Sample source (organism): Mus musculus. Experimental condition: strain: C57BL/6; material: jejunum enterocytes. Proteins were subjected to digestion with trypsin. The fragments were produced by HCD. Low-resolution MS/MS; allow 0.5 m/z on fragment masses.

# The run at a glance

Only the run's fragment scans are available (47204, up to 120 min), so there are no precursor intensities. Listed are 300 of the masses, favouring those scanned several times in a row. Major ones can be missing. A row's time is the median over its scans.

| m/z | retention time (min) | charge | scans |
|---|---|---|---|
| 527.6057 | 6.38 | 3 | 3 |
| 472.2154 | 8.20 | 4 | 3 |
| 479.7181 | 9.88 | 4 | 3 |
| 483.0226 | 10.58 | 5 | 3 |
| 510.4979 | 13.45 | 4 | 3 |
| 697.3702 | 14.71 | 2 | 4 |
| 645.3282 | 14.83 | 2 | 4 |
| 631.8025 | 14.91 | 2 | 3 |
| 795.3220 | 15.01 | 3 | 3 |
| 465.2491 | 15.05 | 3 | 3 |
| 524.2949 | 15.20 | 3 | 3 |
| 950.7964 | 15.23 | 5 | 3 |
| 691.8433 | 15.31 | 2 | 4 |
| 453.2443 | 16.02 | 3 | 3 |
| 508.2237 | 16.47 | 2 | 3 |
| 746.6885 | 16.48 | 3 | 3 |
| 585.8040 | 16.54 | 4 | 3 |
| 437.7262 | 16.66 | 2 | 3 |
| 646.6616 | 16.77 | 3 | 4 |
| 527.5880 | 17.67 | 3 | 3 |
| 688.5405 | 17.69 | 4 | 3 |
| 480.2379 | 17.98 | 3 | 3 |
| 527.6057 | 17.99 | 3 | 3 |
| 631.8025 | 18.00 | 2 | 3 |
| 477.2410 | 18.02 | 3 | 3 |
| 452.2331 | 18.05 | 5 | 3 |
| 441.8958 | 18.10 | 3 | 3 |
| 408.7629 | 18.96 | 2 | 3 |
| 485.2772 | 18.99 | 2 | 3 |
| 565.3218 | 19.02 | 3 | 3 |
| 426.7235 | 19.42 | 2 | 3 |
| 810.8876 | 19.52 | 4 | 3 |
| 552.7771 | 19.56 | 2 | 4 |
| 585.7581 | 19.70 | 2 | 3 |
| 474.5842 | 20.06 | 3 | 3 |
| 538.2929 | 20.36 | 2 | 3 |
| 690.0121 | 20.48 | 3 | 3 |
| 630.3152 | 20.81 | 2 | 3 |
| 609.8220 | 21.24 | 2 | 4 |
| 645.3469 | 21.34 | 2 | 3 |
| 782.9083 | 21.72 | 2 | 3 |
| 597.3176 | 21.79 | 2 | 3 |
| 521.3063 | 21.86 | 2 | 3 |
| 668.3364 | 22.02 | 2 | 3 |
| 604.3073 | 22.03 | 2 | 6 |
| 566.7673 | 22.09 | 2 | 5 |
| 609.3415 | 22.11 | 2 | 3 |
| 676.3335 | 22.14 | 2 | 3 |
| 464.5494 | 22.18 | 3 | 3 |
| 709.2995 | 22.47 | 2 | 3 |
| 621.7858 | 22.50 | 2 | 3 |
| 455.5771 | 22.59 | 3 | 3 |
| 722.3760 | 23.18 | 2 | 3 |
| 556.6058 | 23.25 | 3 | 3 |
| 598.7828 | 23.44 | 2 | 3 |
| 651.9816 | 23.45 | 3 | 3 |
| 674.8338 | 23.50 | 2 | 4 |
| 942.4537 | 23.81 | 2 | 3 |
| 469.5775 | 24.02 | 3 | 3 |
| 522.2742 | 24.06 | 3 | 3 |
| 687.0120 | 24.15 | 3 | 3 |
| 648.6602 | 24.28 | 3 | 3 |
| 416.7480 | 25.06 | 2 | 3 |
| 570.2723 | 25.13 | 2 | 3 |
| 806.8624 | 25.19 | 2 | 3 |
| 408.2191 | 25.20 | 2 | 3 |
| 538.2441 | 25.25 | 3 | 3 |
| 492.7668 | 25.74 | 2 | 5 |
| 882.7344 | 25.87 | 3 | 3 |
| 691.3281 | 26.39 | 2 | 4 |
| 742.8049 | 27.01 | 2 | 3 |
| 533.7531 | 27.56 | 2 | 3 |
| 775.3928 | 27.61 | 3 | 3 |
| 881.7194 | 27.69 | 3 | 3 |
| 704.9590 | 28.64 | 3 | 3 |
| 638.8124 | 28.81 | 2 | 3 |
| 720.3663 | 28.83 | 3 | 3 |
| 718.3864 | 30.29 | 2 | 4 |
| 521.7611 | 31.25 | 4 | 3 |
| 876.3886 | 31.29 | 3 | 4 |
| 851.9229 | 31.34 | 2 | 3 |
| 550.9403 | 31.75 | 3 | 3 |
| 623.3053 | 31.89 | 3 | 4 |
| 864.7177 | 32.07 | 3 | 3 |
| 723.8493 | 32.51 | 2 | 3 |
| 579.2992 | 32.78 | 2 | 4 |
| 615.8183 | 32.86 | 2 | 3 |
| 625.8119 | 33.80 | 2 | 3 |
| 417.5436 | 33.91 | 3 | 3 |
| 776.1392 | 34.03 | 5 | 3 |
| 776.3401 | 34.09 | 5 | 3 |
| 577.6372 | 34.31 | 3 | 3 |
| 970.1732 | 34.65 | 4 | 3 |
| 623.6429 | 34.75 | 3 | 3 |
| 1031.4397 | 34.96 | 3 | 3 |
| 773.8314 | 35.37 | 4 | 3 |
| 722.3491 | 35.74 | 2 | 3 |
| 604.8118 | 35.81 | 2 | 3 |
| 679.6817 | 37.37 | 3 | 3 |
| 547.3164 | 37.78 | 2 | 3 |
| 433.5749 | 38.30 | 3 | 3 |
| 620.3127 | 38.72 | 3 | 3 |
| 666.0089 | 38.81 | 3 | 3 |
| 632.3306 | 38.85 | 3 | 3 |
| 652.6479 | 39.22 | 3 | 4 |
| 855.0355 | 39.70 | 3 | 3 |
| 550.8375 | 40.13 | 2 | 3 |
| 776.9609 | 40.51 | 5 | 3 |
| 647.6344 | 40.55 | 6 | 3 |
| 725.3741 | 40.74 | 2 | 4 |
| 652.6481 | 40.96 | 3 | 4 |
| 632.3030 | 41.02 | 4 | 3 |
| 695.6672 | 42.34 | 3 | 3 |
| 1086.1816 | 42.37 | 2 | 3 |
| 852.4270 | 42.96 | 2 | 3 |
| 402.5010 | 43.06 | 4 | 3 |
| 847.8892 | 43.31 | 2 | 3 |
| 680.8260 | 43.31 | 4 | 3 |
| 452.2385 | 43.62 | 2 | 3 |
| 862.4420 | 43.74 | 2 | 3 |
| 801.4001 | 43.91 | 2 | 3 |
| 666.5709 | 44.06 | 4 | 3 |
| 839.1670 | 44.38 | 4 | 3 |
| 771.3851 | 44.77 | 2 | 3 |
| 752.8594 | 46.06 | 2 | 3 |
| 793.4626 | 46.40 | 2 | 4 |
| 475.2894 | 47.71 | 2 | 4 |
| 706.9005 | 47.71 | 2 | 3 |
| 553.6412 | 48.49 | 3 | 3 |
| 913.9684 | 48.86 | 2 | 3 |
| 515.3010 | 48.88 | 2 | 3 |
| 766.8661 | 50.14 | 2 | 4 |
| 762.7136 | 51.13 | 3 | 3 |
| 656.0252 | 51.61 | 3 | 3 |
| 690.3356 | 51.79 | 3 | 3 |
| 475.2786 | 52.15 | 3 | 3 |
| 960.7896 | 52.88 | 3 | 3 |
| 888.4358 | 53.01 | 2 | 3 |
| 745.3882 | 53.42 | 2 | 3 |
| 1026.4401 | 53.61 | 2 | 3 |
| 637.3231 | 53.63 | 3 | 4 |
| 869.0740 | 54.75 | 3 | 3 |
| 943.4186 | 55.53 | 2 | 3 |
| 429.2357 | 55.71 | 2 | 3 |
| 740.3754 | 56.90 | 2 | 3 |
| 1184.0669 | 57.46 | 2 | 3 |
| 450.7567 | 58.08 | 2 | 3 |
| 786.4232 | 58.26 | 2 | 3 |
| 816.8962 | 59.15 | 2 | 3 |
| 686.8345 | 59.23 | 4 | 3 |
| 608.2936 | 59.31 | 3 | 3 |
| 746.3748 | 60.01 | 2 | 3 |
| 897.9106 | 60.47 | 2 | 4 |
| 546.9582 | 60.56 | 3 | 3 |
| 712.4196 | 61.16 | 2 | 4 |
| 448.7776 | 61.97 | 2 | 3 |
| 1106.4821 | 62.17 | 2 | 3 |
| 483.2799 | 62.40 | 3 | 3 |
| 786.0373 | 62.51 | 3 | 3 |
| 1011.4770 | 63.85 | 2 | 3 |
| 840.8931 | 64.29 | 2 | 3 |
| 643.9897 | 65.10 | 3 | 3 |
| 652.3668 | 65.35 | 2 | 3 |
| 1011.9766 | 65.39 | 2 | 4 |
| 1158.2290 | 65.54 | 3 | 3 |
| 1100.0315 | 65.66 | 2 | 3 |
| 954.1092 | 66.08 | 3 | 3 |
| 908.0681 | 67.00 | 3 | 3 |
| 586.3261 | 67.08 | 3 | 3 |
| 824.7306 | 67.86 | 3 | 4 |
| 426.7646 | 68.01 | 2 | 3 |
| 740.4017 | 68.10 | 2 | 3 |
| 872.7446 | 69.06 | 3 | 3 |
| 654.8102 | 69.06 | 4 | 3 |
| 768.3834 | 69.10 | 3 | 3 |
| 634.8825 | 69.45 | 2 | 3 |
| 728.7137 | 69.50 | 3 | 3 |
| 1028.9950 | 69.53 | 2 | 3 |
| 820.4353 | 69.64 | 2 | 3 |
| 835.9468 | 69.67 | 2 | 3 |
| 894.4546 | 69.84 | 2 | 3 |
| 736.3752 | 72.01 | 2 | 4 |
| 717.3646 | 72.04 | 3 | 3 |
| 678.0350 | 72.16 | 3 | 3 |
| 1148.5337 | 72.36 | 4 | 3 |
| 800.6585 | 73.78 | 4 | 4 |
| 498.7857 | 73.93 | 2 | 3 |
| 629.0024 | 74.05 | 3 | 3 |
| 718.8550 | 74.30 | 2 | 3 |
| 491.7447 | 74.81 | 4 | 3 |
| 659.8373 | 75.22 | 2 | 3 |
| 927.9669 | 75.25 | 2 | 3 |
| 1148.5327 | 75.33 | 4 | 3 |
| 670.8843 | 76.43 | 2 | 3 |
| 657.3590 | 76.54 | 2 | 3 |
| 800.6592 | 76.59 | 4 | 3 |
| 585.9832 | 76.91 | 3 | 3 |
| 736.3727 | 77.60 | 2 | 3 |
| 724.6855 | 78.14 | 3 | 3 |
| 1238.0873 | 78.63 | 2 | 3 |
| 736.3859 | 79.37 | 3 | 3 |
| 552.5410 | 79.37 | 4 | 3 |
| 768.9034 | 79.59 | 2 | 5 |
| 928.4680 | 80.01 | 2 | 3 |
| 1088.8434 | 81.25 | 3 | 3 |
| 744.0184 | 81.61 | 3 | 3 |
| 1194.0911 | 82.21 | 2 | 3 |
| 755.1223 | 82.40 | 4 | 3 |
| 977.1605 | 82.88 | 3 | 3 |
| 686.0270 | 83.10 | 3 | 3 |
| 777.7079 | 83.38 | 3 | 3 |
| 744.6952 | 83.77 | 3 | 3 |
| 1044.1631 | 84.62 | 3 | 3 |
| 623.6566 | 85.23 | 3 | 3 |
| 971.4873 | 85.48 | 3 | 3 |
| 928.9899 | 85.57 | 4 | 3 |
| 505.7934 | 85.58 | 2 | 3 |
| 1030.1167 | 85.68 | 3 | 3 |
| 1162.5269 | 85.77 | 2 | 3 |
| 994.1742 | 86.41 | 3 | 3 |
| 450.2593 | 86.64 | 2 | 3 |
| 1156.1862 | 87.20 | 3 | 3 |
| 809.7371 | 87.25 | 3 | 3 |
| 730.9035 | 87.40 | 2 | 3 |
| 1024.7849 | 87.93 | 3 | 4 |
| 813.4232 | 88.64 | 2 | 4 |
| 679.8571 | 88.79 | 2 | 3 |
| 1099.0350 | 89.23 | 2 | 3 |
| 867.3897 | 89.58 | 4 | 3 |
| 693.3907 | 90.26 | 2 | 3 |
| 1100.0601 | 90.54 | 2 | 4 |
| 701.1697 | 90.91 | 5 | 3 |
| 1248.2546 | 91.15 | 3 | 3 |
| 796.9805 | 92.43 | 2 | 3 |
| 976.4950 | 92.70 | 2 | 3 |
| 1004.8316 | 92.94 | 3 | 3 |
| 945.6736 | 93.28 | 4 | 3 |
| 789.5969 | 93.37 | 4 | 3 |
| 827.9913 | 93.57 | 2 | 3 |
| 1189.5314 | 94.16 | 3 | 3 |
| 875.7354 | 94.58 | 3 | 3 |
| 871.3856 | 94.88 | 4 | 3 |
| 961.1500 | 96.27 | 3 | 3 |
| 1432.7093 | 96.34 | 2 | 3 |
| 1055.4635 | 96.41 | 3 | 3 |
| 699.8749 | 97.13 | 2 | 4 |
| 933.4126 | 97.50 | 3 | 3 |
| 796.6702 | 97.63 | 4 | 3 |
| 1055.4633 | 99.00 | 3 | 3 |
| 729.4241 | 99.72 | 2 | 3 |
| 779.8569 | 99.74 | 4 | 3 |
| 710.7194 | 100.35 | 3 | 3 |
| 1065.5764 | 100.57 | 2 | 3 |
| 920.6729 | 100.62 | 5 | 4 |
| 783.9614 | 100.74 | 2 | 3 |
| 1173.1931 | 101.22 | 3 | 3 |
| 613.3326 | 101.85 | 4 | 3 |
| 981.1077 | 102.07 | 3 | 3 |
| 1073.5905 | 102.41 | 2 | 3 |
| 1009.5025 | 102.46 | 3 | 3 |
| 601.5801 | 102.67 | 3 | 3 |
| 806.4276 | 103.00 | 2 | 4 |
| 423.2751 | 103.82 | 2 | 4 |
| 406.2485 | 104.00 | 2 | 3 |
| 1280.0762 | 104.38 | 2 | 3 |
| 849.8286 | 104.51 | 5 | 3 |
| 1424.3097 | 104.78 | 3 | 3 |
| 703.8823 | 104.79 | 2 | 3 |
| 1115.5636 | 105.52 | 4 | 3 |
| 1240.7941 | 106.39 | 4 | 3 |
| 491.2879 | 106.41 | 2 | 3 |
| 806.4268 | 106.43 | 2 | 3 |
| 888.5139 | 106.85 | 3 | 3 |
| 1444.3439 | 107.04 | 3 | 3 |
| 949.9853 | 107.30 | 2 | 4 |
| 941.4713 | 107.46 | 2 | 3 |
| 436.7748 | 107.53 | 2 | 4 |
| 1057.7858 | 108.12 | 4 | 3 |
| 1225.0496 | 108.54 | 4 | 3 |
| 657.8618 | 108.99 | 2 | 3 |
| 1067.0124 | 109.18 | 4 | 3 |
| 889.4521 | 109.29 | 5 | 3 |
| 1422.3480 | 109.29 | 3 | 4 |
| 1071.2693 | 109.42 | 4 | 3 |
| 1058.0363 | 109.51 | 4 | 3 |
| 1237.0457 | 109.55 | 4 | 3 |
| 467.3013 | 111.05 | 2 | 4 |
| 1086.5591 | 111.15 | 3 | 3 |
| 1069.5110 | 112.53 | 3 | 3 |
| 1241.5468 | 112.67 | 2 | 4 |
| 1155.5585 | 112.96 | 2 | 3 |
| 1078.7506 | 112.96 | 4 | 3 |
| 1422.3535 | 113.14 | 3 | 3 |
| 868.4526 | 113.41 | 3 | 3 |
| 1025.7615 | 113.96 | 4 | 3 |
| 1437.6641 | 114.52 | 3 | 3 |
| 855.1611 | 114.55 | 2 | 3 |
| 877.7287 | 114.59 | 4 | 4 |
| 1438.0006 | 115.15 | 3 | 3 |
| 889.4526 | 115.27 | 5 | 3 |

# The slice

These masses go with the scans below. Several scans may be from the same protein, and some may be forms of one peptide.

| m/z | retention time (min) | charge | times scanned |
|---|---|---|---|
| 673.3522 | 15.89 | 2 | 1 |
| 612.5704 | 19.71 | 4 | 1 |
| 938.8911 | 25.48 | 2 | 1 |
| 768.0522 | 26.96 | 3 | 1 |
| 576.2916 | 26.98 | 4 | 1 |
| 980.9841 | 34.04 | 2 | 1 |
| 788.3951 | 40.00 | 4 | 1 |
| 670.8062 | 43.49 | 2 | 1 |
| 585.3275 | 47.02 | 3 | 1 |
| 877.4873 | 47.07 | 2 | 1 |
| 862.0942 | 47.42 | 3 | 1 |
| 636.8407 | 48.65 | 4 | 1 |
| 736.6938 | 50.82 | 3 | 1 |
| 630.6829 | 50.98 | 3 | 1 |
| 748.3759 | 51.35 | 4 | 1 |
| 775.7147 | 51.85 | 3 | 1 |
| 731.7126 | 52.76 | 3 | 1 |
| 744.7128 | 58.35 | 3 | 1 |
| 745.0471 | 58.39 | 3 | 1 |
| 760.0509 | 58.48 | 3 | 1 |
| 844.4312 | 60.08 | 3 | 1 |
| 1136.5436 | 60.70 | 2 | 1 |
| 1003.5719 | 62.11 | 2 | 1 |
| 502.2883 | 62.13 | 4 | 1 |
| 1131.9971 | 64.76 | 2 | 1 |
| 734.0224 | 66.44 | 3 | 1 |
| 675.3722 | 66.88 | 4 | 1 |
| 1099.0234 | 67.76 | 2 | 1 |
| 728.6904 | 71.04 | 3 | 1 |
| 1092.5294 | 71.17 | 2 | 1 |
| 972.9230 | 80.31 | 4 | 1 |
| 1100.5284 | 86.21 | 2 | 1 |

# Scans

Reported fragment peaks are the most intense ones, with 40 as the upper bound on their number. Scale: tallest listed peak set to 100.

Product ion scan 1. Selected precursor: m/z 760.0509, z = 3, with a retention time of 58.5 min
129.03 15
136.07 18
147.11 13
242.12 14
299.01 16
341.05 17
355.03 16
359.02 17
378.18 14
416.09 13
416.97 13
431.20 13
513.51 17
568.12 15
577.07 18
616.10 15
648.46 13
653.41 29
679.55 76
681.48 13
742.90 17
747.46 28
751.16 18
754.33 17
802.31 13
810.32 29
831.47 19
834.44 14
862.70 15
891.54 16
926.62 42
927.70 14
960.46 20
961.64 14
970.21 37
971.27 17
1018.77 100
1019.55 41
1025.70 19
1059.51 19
Peaks accounted for: 129.03 b2, 136.07 Y immonium, 147.11 y1, 431.20 y4, 513.51 b10++, 648.46 b7, 681.48 y6, 747.46 b8, 754.33 prec-H2O+++, 810.32 y7, 960.46 b18++, 1025.70 b10
Likeliest peptide: GAHGIIVVYDVTDQESYANVK
How sure: probable, 90%

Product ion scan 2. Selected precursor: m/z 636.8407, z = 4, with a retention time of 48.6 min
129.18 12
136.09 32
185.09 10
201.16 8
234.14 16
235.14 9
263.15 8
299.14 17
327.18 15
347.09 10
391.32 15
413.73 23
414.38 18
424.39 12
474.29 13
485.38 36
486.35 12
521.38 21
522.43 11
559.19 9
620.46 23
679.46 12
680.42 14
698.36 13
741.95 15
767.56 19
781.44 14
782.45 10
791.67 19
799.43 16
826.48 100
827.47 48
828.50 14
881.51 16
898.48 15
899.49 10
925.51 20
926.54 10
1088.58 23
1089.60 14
Peaks accounted for: 129.18 y1-H2O, 136.09 Y immonium, 185.09 b2, 413.73 y7++, 485.38 y4, 486.35 y4 isotope, 679.46 b14++, 680.42 b7-H2O, 698.36 b7, 767.56 y14++, 781.44 b8-H2O, 799.43 b8, 826.48 y7, 827.47 y7 isotope, 881.51 b9-NH3, 898.48 b9, 899.49 b9 isotope, 925.51 y8, 926.54 y8 isotope, 1088.58 y9, 1089.60 y9 isotope
Likeliest peptide: LAKEQGATVLCGGEVYVPEDPKLK
How sure: probable, 90%

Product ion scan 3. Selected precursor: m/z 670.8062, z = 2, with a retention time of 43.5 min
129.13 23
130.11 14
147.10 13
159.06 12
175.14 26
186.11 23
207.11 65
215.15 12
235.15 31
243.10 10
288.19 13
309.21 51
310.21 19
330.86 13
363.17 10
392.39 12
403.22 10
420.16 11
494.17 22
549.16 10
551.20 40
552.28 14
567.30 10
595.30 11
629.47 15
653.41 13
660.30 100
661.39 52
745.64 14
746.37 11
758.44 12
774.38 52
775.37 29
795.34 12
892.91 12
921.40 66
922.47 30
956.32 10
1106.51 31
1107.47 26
Peaks accounted for: 175.14 y1, 207.11 a2, 235.15 b2, 330.86 y6++, 403.22 y3 or b4-NH3, 420.16 b4, 549.16 b5-H2O, 567.30 b5, 660.30 y6, 661.39 y6 isotope, 774.38 y7, 775.37 y7 isotope, 921.40 y8, 922.47 y8 isotope, 1106.51 y10, 1107.47 y10 isotope
Likeliest peptide: SFGQFNPGCVER
How sure: probable, 90%

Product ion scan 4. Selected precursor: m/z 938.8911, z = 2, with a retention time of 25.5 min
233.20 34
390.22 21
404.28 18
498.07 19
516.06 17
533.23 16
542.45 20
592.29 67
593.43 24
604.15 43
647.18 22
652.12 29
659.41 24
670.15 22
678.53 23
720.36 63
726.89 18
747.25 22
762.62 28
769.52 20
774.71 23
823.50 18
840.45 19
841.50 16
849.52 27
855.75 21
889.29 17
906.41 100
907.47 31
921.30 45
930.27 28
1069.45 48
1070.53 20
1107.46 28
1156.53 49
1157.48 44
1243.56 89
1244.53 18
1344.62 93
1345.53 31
Peaks accounted for: 233.20 b2, 390.22 y4, 404.28 b4, 516.06 b5-NH3, 533.23 b5, 592.29 y6, 593.43 y6 isotope, 720.36 y7, 906.41 y8, 907.47 y8 isotope, 1069.45 y9, 1070.53 y9 isotope, 1156.53 y10, 1243.56 y11, 1244.53 y11 isotope, 1344.62 y12, 1345.53 y12 isotope
Likeliest peptide: MTNGETSSYWQSDGSAR
How sure: confident, 99%

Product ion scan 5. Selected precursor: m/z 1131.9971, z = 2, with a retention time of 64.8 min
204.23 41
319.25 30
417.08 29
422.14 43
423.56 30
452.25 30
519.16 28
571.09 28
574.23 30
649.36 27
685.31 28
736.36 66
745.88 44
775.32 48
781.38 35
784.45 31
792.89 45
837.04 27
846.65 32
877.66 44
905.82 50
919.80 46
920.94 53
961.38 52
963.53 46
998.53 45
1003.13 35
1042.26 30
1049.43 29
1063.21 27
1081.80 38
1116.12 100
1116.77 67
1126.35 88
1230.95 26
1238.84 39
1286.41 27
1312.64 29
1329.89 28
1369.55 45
Peaks accounted for: 204.23 y2, 319.25 y3, 422.14 y4, 452.25 a5, 519.16 b6-H2O, 649.36 y6, 685.31 y13++, 736.36 y7, 781.38 b8, 963.53 y9, 1081.80 y21++, 1126.35 y10, 1312.64 y12, 1369.55 y13
Likeliest peptide: TGGTYGEDLGADYNLSQVCDGK
How sure: probable, 90%

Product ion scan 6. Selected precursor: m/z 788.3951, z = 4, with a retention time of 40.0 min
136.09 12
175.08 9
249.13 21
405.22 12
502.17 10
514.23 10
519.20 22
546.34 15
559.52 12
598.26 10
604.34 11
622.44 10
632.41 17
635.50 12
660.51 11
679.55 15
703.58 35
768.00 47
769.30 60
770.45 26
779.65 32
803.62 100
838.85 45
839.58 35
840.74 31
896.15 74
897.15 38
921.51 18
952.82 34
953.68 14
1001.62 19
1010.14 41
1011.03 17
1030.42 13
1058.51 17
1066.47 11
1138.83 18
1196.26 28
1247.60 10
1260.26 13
Peaks accounted for: 136.09 Y immonium, 175.08 y1, 249.13 a2, 405.22 b3, 502.17 b4-NH3, 514.23 y5, 519.20 b4, 604.34 a5, 632.41 b5, 635.50 y19+++, 703.58 y14++, 768.00 y15++, 769.30 y8, 770.45 y8 isotope, 803.62 y16++, 838.85 y17++, 896.15 y18++, 952.82 y19++, 1010.14 y20++, 1066.47 y21++, 1138.83 y23++, 1196.26 y24++, 1247.60 b11, 1260.26 y25++
Likeliest peptide: IYQNIQDGSLDLNAAESGVQHKPSAPQGGR
How sure: confident, 99%

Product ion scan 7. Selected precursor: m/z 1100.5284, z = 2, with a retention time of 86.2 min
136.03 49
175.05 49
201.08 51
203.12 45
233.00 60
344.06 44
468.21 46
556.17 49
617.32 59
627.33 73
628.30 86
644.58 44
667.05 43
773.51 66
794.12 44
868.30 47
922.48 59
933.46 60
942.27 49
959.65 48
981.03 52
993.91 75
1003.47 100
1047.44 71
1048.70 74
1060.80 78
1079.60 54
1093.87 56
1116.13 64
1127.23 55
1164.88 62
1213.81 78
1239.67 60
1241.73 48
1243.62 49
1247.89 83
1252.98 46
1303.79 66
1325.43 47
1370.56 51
Peaks accounted for: 136.03 Y immonium, 993.91 y9, 1060.80 b9, 1303.79 y11
Likeliest peptide: KNQDSINPYM[Oxidation]YLPFGSGPR
How sure: probable, 90%

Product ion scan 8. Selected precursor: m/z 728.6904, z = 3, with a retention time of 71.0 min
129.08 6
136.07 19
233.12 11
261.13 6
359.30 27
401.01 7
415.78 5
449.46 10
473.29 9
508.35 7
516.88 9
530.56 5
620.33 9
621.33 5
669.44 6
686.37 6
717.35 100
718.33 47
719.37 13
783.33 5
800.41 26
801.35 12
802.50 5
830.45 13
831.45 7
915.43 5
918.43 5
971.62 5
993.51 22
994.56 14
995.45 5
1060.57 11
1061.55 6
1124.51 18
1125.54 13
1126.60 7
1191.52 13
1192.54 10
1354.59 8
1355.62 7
Peaks accounted for: 136.07 Y immonium, 359.30 y7++, 415.78 y8++, 449.46 b8++, 473.29 y5, 620.33 y6, 621.33 y6 isotope, 686.37 b6, 717.35 y7, 718.33 y7 isotope, 800.41 b7, 801.35 b7 isotope, 830.45 y8, 831.45 y8 isotope, 971.62 y17++, 993.51 y9, 994.56 y9 isotope, 1060.57 b9, 1061.55 b9 isotope, 1124.51 y10, 1125.54 y10 isotope, 1191.52 b10, 1192.54 b10 isotope, 1354.59 b11, 1355.62 b11 isotope
Likeliest peptide: KNQDSINPYMYLPFGSGPR
How sure: confident, 99%

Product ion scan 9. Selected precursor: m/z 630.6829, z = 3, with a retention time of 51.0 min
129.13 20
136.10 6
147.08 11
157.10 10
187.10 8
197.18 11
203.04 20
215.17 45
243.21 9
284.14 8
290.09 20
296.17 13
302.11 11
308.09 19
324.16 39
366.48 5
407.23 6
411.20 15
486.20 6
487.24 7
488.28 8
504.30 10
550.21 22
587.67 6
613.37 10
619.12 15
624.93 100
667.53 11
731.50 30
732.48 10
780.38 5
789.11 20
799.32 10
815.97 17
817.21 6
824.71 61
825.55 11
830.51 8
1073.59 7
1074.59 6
Peaks accounted for: 129.13 y1-H2O, 147.08 y1, 215.17 a2, 243.21 b2, 296.17 b3-H2O, 366.48 y6++, 411.20 b4-H2O, 486.20 y4-H2O, 487.24 y4-NH3, 488.28 y12+++, 504.30 y4, 550.21 y14+++, 587.67 y15+++, 624.93 prec-H2O+++, 667.53 y11++, 731.50 y6, 732.48 y6 isotope, 789.11 y13++, 799.32 b7-H2O or b14-H2O++, 824.71 y14++, 830.51 y7, 1073.59 y9, 1074.59 y9 isotope
Likeliest peptide: EIADKFINEVVKQTQK
How sure: confident, 99%

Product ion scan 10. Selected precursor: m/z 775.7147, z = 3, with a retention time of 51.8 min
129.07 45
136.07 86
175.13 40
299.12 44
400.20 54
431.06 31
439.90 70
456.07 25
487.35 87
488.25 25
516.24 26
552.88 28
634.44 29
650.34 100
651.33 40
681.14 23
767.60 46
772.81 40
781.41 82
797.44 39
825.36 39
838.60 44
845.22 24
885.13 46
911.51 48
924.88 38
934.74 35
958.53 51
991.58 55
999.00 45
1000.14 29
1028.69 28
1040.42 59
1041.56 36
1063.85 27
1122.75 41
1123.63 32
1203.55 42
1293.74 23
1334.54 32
Peaks accounted for: 136.07 Y immonium, 175.13 y1, 400.20 y3, 439.90 b9++, 456.07 y7++, 487.35 y4, 488.25 y4 isotope, 516.24 b5, 552.88 b11-H2O++, 634.44 b12-H2O++, 650.34 y5, 651.33 y5 isotope, 772.81 y12++, 781.41 b8, 797.44 y6, 838.60 b15++, 911.51 y7, 991.58 b10, 1040.42 y8, 1041.56 y8 isotope, 1122.75 b11, 1123.63 b11 isotope, 1203.55 y9, 1334.54 y10
Likeliest peptide: KTGQTPPAPIMYENFYSPQR
How sure: confident, 99%

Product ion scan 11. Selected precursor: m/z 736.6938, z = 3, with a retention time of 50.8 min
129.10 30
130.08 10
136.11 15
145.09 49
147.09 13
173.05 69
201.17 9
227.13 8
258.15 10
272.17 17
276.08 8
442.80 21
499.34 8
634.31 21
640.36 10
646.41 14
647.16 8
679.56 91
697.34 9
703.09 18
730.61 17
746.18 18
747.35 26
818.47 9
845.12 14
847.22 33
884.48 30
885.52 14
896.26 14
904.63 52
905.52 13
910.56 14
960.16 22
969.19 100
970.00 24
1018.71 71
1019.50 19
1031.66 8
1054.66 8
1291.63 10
Peaks accounted for: 129.10 y1-H2O, 136.11 Y immonium, 145.09 a2, 147.09 y1, 173.05 b2, 201.17 b4++, 258.15 y2-H2O, 272.17 b3, 276.08 y2, 442.80 y7++, 499.34 y8++, 634.31 y5, 646.41 y10++ or y16+++, 679.56 y17+++, 703.09 y18+++, 746.18 y12++, 747.35 y6, 818.47 a8, 845.12 b15++, 847.22 y14++, 884.48 y7, 885.52 y7 isotope, 904.63 y15++, 910.56 b16++, 960.16 y16-H2O++, 969.19 y16++, 1018.71 y17++, 1031.66 b18++, 1291.63 y10
Likeliest peptide: TAVEDSDKAYMLHINMLEK
How sure: confident, 99%

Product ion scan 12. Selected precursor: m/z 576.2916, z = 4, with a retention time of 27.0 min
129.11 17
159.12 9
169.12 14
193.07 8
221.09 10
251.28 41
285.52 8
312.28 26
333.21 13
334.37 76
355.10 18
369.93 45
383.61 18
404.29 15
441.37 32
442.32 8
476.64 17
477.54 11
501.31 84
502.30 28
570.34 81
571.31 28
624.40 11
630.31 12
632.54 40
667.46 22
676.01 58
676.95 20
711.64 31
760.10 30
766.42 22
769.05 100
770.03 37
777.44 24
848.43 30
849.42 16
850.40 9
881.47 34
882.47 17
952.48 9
Peaks accounted for: 221.09 b5++, 251.28 y5++, 333.21 y3, 334.37 b7++, 404.29 y4, 441.37 b5 or b9++, 501.31 y5, 502.30 y5 isotope, 570.34 b6, 571.31 b6 isotope, 630.31 y6, 632.54 y12++, 667.46 b7, 676.01 y13++, 711.64 y14++, 760.10 y15-H2O++, 766.42 b8, 769.05 y15++, 777.44 y7, 848.43 y8, 849.42 y8 isotope, 881.47 b9, 882.47 b9 isotope, 952.48 b10
Likeliest peptide: GGARVEPVDASGTEKAFEPATGR
How sure: confident, 99%

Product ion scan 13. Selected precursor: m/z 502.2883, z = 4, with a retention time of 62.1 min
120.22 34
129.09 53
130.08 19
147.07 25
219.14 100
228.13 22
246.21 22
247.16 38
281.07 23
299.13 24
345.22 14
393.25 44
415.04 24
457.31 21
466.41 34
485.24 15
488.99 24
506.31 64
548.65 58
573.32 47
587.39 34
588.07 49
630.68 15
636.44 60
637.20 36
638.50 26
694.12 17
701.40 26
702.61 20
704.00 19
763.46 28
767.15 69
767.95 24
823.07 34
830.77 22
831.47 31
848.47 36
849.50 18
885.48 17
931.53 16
Peaks accounted for: 120.22 F immonium, 129.09 y1-H2O, 147.07 y1, 219.14 a2, 228.13 y2-H2O, 246.21 y2, 247.16 b2, 345.22 y3, 457.31 b4-NH3 or y4-NH3, 488.99 y8++, 587.39 y15+++, 636.44 y16+++, 638.50 y11++, 701.40 y6, 767.15 y13++ or b13++, 848.47 y7, 849.50 y7 isotope
Likeliest peptide: VFVQKEIADKFINEVVK
How sure: confident, 99%

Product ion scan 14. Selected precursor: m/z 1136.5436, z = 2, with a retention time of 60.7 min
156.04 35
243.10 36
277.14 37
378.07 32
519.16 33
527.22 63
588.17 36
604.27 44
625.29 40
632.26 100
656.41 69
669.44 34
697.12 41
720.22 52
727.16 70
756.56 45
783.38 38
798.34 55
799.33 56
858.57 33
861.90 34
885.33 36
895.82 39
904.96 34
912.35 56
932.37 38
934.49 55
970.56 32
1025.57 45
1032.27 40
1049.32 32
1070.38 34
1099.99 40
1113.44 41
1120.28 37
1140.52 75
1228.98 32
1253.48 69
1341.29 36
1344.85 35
Peaks accounted for: 156.04 y1, 277.14 b2, 519.16 b4, 527.22 y5, 604.27 a5, 632.26 b5, 656.41 y6, 727.16 y7, 798.34 y8, 912.35 y9, 932.37 b8, 934.49 y18++, 1025.57 y10, 1140.52 y11, 1253.48 y12
Likeliest peptide: IYQNIQDGSLDLNAAESGVQH
How sure: confident, 99%

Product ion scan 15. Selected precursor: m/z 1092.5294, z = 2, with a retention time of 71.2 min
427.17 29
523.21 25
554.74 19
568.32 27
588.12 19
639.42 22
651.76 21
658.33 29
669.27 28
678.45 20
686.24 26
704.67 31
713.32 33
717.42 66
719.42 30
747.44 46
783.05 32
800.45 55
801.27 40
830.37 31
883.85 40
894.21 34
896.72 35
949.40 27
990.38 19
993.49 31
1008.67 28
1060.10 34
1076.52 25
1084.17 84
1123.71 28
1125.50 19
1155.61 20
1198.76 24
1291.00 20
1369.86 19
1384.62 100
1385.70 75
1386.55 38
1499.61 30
Same neutral mass as scan 8, at another charge and at about the same time. Shared peaks include scan 8's b6, b7, y7, y8 and y9.
Peaks accounted for: 658.33 a6, 669.27 b6-NH3, 686.24 b6, 717.42 y7, 783.05 b13++, 800.45 b7, 830.37 y8, 993.49 y9, 1384.62 y12, 1385.70 y12 isotope
Likeliest peptide: KNQDSINPYMYLPFGSGPR
How sure: probable, 90%

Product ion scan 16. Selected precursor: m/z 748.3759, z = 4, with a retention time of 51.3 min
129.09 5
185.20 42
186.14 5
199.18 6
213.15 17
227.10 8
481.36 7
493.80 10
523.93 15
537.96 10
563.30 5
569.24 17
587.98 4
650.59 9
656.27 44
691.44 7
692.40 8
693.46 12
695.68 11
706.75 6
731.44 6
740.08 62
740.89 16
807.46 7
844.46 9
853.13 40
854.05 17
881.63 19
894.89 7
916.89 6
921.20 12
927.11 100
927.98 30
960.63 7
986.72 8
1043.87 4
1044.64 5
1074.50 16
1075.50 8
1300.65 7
Peaks accounted for: 185.20 a2, 199.18 b4++, 213.15 b2, 493.80 y13+++, 569.24 y15+++, 691.44 y12++, 692.40 b13++, 740.08 y13++, 853.13 y15++, 881.63 b24+++, 927.11 y25+++, 986.72 y18++, 1043.87 y19++
Likeliest peptide: VIPSQEHLDGPLPEPFSNGEIQKESSR
How sure: probable, 90%

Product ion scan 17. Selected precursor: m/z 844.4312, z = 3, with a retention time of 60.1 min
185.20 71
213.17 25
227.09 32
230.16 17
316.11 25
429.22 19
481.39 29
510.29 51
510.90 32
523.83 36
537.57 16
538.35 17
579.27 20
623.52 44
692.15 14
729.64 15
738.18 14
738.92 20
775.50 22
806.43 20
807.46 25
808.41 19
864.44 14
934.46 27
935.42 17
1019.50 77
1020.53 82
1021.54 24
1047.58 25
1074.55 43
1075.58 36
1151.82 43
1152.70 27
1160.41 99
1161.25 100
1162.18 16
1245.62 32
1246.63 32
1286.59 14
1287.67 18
Compared with scan 16, the neutral mass is about 459.20 Da lighter. Shared peaks include scan 16's b2 and b13++. Shifted by that mass, divided by the ion's charge: that scan's y15++ to 623.52 (y11++ here).
Peaks accounted for: 185.20 a2, 213.17 b2, 510.29 b9++ or y9++, 623.52 y11++, 692.15 b13++, 775.50 y7, 1019.50 y9 or b9, 1160.41 y21++, 1245.62 y11, 1286.59 b12
Likeliest peptide: VIPSQEHLDGPLPEPFSNGEIQK
How sure: probable, 90%

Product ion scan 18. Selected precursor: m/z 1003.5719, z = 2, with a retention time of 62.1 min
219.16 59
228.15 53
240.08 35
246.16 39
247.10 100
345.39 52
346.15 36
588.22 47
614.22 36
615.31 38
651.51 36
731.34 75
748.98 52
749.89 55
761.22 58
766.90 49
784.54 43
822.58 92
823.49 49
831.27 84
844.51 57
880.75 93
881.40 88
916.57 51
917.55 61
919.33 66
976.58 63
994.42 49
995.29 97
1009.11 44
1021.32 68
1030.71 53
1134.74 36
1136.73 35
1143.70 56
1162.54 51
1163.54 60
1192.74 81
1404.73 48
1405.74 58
The same neutral mass as scan 13, in a different charge state and at about the same time. Shared peaks include scan 13's b2, y2 and y3.
Peaks accounted for: 219.16 a2, 228.15 y2-H2O, 246.16 y2, 247.10 b2, 345.39 y3, 588.22 y5, 731.34 b6, 766.90 y13++ or b13++, 844.51 b7, 880.75 y15++, 976.58 y8, 994.42 prec-H2O++, 1030.71 b9, 1162.54 y10, 1404.73 y12
Likeliest peptide: VFVQKEIADKFINEVVK
How sure: confident, 99%

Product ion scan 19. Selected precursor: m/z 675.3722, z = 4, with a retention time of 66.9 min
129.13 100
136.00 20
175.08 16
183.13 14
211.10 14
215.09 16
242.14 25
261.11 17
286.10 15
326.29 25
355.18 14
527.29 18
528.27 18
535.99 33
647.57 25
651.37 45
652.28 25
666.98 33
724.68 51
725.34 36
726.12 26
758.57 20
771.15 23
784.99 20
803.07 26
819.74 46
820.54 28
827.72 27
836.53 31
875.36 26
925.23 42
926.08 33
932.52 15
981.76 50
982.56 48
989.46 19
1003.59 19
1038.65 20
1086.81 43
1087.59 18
Peaks accounted for: 175.08 y1, 242.14 b2, 286.10 y2-H2O, 326.29 y5++, 355.18 b3, 527.29 b5, 535.99 y14+++, 651.37 y5, 652.28 y5 isotope, 803.07 y14++, 836.53 y7, 875.36 b16++, 925.23 y16++, 932.52 y8-NH3 or b17++, 981.76 y17++, 989.46 b18++, 1086.81 y19++
Likeliest peptide: IKLGDPLLEDTRMGPLINAPHLER
How sure: probable, 90%

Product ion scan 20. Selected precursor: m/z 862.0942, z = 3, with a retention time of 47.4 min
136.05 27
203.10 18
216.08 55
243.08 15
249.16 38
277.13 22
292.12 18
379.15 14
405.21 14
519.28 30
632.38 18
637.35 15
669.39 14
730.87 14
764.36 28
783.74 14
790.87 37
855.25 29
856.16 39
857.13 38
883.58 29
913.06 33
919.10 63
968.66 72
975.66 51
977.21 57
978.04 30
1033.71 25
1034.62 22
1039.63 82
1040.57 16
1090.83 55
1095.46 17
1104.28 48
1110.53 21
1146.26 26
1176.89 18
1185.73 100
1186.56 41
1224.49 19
Relative to scan 14, this peptide measures about 312.19 Da heavier. Shared peaks include that scan's b2, b4 and b5. Shifted by that mass, divided by the ion's charge: that scan's y6 to 968.66 (y9 here), y7 to 1039.63 (y10 here), y8 to 1110.53 (y11 here), y9 to 1224.49 (y12 here), y18++ to 1090.83 (y21++ here).
Peaks accounted for: 136.05 Y immonium, 203.10 y2, 249.16 a2, 277.13 b2, 405.21 b3, 519.28 b4, 632.38 b5, 669.39 y13++, 764.36 b14-H2O++ or y22-H2O+++, 783.74 y15++, 855.25 y17++, 913.06 y18++, 968.66 y9, 977.21 y19++, 1033.71 y20++, 1039.63 y10, 1040.57 y10 isotope, 1090.83 y21++, 1110.53 y11, 1224.49 y12
Likeliest peptide: IYQNIQDGSLDLNAAESGVQHKPS
How sure: confident, 99%

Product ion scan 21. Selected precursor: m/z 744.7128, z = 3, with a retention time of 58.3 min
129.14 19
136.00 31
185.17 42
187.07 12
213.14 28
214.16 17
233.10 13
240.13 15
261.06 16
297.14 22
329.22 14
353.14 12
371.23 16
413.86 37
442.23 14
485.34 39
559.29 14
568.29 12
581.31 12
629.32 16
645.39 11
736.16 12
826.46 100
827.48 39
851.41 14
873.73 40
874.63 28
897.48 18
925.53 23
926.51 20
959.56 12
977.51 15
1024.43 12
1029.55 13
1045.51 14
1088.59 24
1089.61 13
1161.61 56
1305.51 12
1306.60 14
Against scan 2, the neutral mass is about 312.22 Da lighter. Recurring here: that scan's y4, y7, y7++, y8 and y9.
Peaks accounted for: 129.14 y1-H2O, 136.00 Y immonium, 240.13 b2-H2O, 297.14 b3-H2O, 371.23 y3-NH3, 413.86 y7++, 485.34 y4, 568.29 b6-H2O, 645.39 b13-H2O++, 826.46 y7, 827.48 y7 isotope, 873.73 y16++, 925.53 y8, 959.56 y18++, 1045.51 b11, 1088.59 y9, 1089.61 y9 isotope
Likeliest peptide: EQGATVLCGGEVYVPEDPKLK
How sure: probable, 90%

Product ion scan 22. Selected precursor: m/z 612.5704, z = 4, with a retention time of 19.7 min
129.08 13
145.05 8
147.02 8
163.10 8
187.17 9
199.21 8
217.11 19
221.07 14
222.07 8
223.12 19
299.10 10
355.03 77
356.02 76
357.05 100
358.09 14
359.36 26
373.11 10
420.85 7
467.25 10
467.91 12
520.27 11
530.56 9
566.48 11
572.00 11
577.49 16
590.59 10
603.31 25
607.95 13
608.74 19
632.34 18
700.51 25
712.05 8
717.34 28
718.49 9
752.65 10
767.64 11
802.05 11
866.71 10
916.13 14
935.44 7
Peaks accounted for: 145.05 y2++, 199.21 b4++, 359.36 y6++, 603.31 y5-NH3, 632.34 y11++, 700.51 y12++, 717.34 y6, 718.49 y6 isotope, 802.05 b15++, 916.13 y16++, 935.44 b9
Likeliest peptide: KGPNGYGFNLHSDKSKPGQFIR
How sure: probable, 90%

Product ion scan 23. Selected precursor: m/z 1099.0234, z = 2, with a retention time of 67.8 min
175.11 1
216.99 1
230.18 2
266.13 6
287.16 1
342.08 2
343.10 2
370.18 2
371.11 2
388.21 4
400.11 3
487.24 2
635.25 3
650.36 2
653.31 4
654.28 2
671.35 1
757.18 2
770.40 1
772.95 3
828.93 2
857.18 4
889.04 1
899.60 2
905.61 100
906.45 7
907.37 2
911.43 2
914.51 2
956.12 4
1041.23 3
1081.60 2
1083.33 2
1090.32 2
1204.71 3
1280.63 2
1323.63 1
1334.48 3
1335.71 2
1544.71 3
Relative to scan 10, the neutral mass is about 128.09 Da lighter. Recurring here: that scan's y1, y3, y4, y5, y7, y10 and y12++. Moved by the same mass: scan 10's b5 to 388.21 (b4 here), b8 to 653.31 (b7 here).
Peaks accounted for: 175.11 y1, 287.16 b3, 370.18 b4-H2O, 388.21 b4, 400.11 y3, 487.24 y4, 635.25 b7-H2O, 650.36 y5, 653.31 b7, 654.28 b7 isotope, 772.95 y12++, 857.18 y14++, 905.61 y15++, 911.43 y7, 956.12 y16++, 1334.48 y10, 1544.71 y12
Likeliest peptide: TGQTPPAPIMYENFYSPQR
How sure: confident, 99%

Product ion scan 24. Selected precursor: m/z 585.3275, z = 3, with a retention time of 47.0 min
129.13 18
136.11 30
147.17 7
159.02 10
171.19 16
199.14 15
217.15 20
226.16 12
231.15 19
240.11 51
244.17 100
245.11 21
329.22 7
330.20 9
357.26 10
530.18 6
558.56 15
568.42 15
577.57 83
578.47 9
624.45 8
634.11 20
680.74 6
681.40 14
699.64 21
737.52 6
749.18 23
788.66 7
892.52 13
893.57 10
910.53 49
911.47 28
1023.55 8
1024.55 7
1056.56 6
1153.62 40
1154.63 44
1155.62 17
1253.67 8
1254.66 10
Peaks accounted for: 129.13 y1-H2O, 147.17 y1, 159.02 b2, 226.16 y2-H2O, 240.11 b3-H2O, 244.17 y2, 329.22 a4, 357.26 b4, 568.42 y10-H2O++, 577.57 y10++, 624.45 y5, 634.11 y11++, 699.64 y12++, 737.52 y6, 749.18 y13++, 1056.56 y9, 1153.62 y10
Likeliest peptide: GTVVMIPTFALHKDPK
How sure: confident, 99%

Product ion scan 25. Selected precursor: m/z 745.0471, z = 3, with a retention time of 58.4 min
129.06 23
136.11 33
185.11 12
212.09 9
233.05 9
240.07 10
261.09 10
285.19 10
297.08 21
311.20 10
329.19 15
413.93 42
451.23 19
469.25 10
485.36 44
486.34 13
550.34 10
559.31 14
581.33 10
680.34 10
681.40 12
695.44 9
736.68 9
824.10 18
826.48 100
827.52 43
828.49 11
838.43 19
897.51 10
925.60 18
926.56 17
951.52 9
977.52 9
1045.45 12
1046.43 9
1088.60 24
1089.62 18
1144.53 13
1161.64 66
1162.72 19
Peaks accounted for: 129.06 y1-H2O, 136.11 Y immonium, 240.07 b2-H2O, 297.08 b3-H2O, 413.93 y7++, 469.25 b5-H2O, 485.36 y4, 486.34 y4 isotope, 681.40 b7-H2O, 824.10 y15++, 826.48 y7, 827.52 y7 isotope, 925.60 y8, 1045.45 b11, 1046.43 b11 isotope, 1088.60 y9, 1089.62 y9 isotope, 1144.53 b12
Likeliest peptide: EQGATVLCGGEVYVPEDPKLK picked at isotope +1
How sure: probable, 90%

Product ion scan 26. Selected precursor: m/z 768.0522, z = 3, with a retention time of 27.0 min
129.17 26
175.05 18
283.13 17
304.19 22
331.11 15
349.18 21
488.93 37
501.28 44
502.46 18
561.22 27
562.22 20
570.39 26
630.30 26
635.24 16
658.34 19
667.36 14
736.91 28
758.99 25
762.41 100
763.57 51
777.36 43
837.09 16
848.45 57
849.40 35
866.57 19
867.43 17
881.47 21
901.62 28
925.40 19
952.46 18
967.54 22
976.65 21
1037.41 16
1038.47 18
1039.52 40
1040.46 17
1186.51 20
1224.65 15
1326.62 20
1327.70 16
The same neutral mass as scan 12, in a different charge state and at about the same time. Recurring here: scan 12's b6, b7, b9, b10, y5, y6, y7 and y8.
Peaks accounted for: 175.05 y1, 488.93 y9++, 501.28 y5, 502.46 y5 isotope, 570.39 b6, 630.30 y6, 667.36 b7, 762.41 prec-H2O+++, 777.36 y7, 837.09 b17++, 848.45 y8, 849.40 y8 isotope, 881.47 b9, 901.62 b18++, 952.46 b10, 976.65 y9 or b20-H2O++, 1039.52 b11, 1040.46 b11 isotope, 1326.62 b14, 1327.70 b14 isotope
Likeliest peptide: GGARVEPVDASGTEKAFEPATGR
How sure: confident, 99%

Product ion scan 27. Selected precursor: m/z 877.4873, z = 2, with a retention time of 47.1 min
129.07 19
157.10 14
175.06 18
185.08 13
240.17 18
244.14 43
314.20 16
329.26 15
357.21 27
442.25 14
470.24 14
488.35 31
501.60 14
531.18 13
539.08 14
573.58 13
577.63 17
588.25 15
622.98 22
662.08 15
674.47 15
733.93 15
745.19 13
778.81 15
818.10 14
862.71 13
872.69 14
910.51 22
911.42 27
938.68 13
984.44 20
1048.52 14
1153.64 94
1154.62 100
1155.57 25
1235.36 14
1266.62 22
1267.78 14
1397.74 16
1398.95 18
The same neutral mass as scan 24, in a different charge state and at about the same time. Recurring here: scan 24's b4, y2, y10 and y10++.
Peaks accounted for: 129.07 y1-H2O, 240.17 b3-H2O, 244.14 y2, 329.26 a4, 357.21 b4, 470.24 b5-H2O or y4-NH3, 488.35 b5, 577.63 y10++, 1153.64 y10, 1266.62 y11, 1267.78 y11 isotope, 1397.74 y12
Likeliest peptide: GTVVMIPTFALHKDPK
How sure: probable, 90%

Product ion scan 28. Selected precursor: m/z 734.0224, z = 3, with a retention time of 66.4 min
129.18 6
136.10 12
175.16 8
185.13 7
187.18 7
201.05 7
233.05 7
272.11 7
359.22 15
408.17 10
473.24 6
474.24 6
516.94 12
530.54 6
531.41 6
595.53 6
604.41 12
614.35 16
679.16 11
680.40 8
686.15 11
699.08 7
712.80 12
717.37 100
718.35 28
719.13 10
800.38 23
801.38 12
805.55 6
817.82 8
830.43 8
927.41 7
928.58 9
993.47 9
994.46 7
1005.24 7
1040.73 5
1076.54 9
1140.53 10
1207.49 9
Relative to scan 8, the neutral mass is about 16.00 Da heavier. Shared peaks include that scan's b7, y5, y7, y7++, y8 and y9. Shifted by that mass: that scan's b10 to 1207.49, y10 to 1140.53.
Peaks accounted for: 136.10 Y immonium, 175.16 y1, 272.11 y2, 359.22 y7++, 473.24 y5, 604.41 b10++, 686.15 b11++ or b6, 717.37 y7, 718.35 y7 isotope, 800.38 b7, 801.38 b7 isotope, 805.55 y14-H2O++, 830.43 y8, 927.41 b16-H2O++, 993.47 y9, 994.46 y9 isotope, 1140.53 y10, 1207.49 b10
Likeliest peptide: KNQDSINPYM[Oxidation]YLPFGSGPR
How sure: confident, 99%

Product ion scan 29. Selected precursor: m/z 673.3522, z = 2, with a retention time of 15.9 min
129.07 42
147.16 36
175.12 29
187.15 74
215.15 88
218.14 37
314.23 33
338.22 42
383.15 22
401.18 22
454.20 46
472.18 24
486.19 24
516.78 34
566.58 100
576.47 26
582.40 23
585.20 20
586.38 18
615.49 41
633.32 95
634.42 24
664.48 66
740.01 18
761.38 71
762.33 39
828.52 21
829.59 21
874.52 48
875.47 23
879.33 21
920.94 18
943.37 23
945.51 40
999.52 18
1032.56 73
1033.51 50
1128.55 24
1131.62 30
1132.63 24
Peaks accounted for: 129.07 y1-H2O, 147.16 y1, 187.15 a2, 215.15 b2, 218.14 y2, 314.23 b3, 383.15 b4-H2O, 401.18 b4, 454.20 b5-H2O, 472.18 b5, 516.78 y11++, 566.58 y12++, 576.47 y6, 585.20 b6, 633.32 y7, 634.42 y7 isotope, 664.48 prec-H2O++, 761.38 y8, 762.33 y8 isotope, 874.52 y9, 875.47 y9 isotope, 945.51 y10, 999.52 b11, 1032.56 y11, 1033.51 y11 isotope, 1128.55 b12, 1131.62 y12, 1132.63 y12 isotope
Likeliest peptide: DVVSAIKGGGDEAK
How sure: confident, 99%

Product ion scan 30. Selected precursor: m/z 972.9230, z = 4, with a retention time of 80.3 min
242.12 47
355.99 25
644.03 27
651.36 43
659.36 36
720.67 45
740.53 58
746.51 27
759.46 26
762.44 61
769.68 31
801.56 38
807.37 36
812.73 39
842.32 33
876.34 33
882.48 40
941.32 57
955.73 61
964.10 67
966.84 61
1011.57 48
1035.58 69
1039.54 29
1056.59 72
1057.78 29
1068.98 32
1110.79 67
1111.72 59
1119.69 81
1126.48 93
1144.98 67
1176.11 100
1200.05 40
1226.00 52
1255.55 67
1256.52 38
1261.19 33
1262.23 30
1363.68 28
Peaks accounted for: 659.36 y5, 720.67 y12++, 762.44 y6 or b6, 876.34 y7, 1011.57 b17++, 1039.54 y8, 1068.98 b18++, 1119.69 b19++, 1176.11 b20++, 1226.00 b21++ or y31+++, 1255.55 y10, 1256.52 y10 isotope, 1261.19 b22++
Likeliest peptide: RGRS[+79.9663]PQPPAEEDEDDFDDTLVAIDTYNCDLHFK
How sure: likely, 70%
Other candidates: something unlisted - unlikely, 30%

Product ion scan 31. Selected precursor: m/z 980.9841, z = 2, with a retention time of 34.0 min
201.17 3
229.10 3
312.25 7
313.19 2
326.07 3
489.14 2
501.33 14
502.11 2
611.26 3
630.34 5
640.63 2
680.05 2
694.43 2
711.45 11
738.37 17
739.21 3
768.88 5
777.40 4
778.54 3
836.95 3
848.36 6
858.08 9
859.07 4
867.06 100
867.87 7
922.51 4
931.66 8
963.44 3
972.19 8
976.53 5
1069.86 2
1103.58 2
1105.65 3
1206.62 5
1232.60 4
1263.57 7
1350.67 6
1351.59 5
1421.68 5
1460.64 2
Against scan 26, the neutral mass is about 341.18 Da lighter. Shared peaks include that scan's y5, y6, y7 and y8. Shifted by that mass: that scan's b6 to 229.10 (b2 here), b7 to 326.07 (b3 here), b10 to 611.26 (b6 here).
Peaks accounted for: 201.17 a2, 229.10 b2, 326.07 b3, 501.33 y5, 611.26 b6, 630.34 y6, 711.45 y14++, 738.37 b8-NH3, 739.21 b8-NH3 isotope, 768.88 y15++, 777.40 y7, 848.36 y8, 858.08 y17-H2O++, 867.06 y17++, 922.51 y18-H2O++, 931.66 y18++, 972.19 prec-H2O++, 976.53 y9, 1105.65 y10, 1206.62 y11, 1263.57 y12, 1350.67 y13, 1351.59 y13 isotope, 1421.68 y14, 1460.64 b14
Likeliest peptide: VEPVDASGTEKAFEPATGR
How sure: confident, 99%

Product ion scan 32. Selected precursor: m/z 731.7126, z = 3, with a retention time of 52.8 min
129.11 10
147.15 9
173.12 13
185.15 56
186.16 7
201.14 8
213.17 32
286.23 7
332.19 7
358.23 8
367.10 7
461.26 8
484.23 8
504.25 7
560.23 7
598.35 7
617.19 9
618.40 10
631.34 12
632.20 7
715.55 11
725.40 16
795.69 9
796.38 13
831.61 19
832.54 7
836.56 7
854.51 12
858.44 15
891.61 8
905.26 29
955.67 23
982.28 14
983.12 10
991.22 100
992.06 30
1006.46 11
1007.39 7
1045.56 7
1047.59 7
Peaks accounted for: 129.11 y1-H2O, 147.15 y1, 185.15 a2, 201.14 y2-NH3, 213.17 b2, 332.19 y3, 461.26 y4, 504.25 a5, 560.23 y5, 631.34 y6, 725.40 b14++, 796.38 y15++, 831.61 y16++, 858.44 y8, 905.26 y17++, 955.67 y18++, 991.22 y19++, 1047.59 y20++
Likeliest peptide: VIATFACSGEKEVNLAVENAK
How sure: probable, 90%

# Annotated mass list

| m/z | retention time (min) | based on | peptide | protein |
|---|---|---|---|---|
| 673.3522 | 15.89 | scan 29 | DVVSAIKGGGDEAK | Nherf1 |
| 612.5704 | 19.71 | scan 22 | KGPNGYGFNLHSDKSKPGQFIR | Nherf1 |
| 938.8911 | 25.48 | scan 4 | MTNGETSSYWQSDGSAR | Zzef1 |
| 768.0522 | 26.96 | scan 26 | GGARVEPVDASGTEKAFEPATGR | Aldh9a1 |
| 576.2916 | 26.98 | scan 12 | GGARVEPVDASGTEKAFEPATGR | Aldh9a1 |
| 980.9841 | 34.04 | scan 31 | VEPVDASGTEKAFEPATGR | Aldh9a1 |
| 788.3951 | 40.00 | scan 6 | IYQNIQDGSLDLNAAESGVQHKPSAPQGGR | Rab14 |
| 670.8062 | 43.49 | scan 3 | SFGQFNPGCVER | Rbm47 |
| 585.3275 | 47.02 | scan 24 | GTVVMIPTFALHKDPK | Cyp3a13 |
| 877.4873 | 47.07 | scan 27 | GTVVMIPTFALHKDPK | Cyp3a13 |
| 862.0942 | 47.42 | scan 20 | IYQNIQDGSLDLNAAESGVQHKPS | Rab14 |
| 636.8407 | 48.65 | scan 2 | LAKEQGATVLCGGEVYVPEDPKLK | Aldh9a1 |
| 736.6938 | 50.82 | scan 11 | TAVEDSDKAYMLHINMLEK | Pstpip2 |
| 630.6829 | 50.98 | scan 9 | EIADKFINEVVKQTQK | Aldh9a1 |
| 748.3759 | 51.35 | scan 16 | VIPSQEHLDGPLPEPFSNGEIQKESSR | Nherf1 |
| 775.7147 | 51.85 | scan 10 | KTGQTPPAPIMYENFYSPQR | Pstpip2 |
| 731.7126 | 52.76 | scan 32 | VIATFACSGEKEVNLAVENAK | Aldh9a1 |
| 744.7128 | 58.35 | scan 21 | EQGATVLCGGEVYVPEDPKLK | Aldh9a1 |
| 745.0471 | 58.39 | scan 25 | EQGATVLCGGEVYVPEDPKLK picked at isotope +1 | Aldh9a1 |
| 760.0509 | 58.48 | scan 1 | GAHGIIVVYDVTDQESYANVK | Rab1b |
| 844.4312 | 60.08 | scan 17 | VIPSQEHLDGPLPEPFSNGEIQK | Nherf1 |
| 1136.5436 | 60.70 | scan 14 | IYQNIQDGSLDLNAAESGVQH | Rab14 |
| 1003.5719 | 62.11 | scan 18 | VFVQKEIADKFINEVVK | Aldh9a1 |
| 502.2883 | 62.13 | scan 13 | VFVQKEIADKFINEVVK | Aldh9a1 |
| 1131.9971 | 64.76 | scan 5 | TGGTYGEDLGADYNLSQVCDGK | Fasn |
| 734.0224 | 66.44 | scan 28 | KNQDSINPYM[Oxidation]YLPFGSGPR | Cyp3a13 |
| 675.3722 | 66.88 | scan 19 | IKLGDPLLEDTRMGPLINAPHLER | Aldh9a1 |
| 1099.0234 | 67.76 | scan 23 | TGQTPPAPIMYENFYSPQR | Pstpip2 |
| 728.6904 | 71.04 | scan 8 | KNQDSINPYMYLPFGSGPR | Cyp3a13 |
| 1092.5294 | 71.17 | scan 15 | KNQDSINPYMYLPFGSGPR | Cyp3a13 |
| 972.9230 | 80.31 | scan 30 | RGRS[+79.9663]PQPPAEEDEDDFDDTLVAIDTYNCDLHFK (uncertain) | Hnrnpul1, if the peptide is right |
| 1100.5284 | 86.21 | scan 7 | KNQDSINPYM[Oxidation]YLPFGSGPR | Cyp3a13 |

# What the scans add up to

- Scans 2, 9, 12, 13, 18, 19, 21, 25, 26, 31 and 32: 8 peptides of 4-trimethylaminobutyraldehyde dehydrogenase (Aldh9a1, Q9JLJ2). These scans cover residues 16-59, 294-338 and 345-368 of its 494 residues.
- Scans 6, 14 and 20: 3 peptides of Ras-related protein Rab-14 (Rab14, Q91V41). These scans cover residues 172-201 of its 215 residues.
- Scans 7, 8, 15, 24, 27 and 28: 2 peptides of Cytochrome P450 3A13 (Cyp3a13, Q64464). These scans cover residues 391-406 and 422-440 of its 503 residues.
- Scans 10, 11 and 23: 3 peptides of Proline-serine-threonine phosphatase-interacting protein 2 (Pstpip2, Q99M15). These scans cover residues 182-200 and 273-292 of its 334 residues.
- Scans 16, 17, 22 and 29: 4 peptides of Na(+)/H(+) exchange regulatory cofactor NHE-RF1 (Nherf1, P70441). These scans cover residues 154-175, 209-222 and 239-265 of its 355 residues.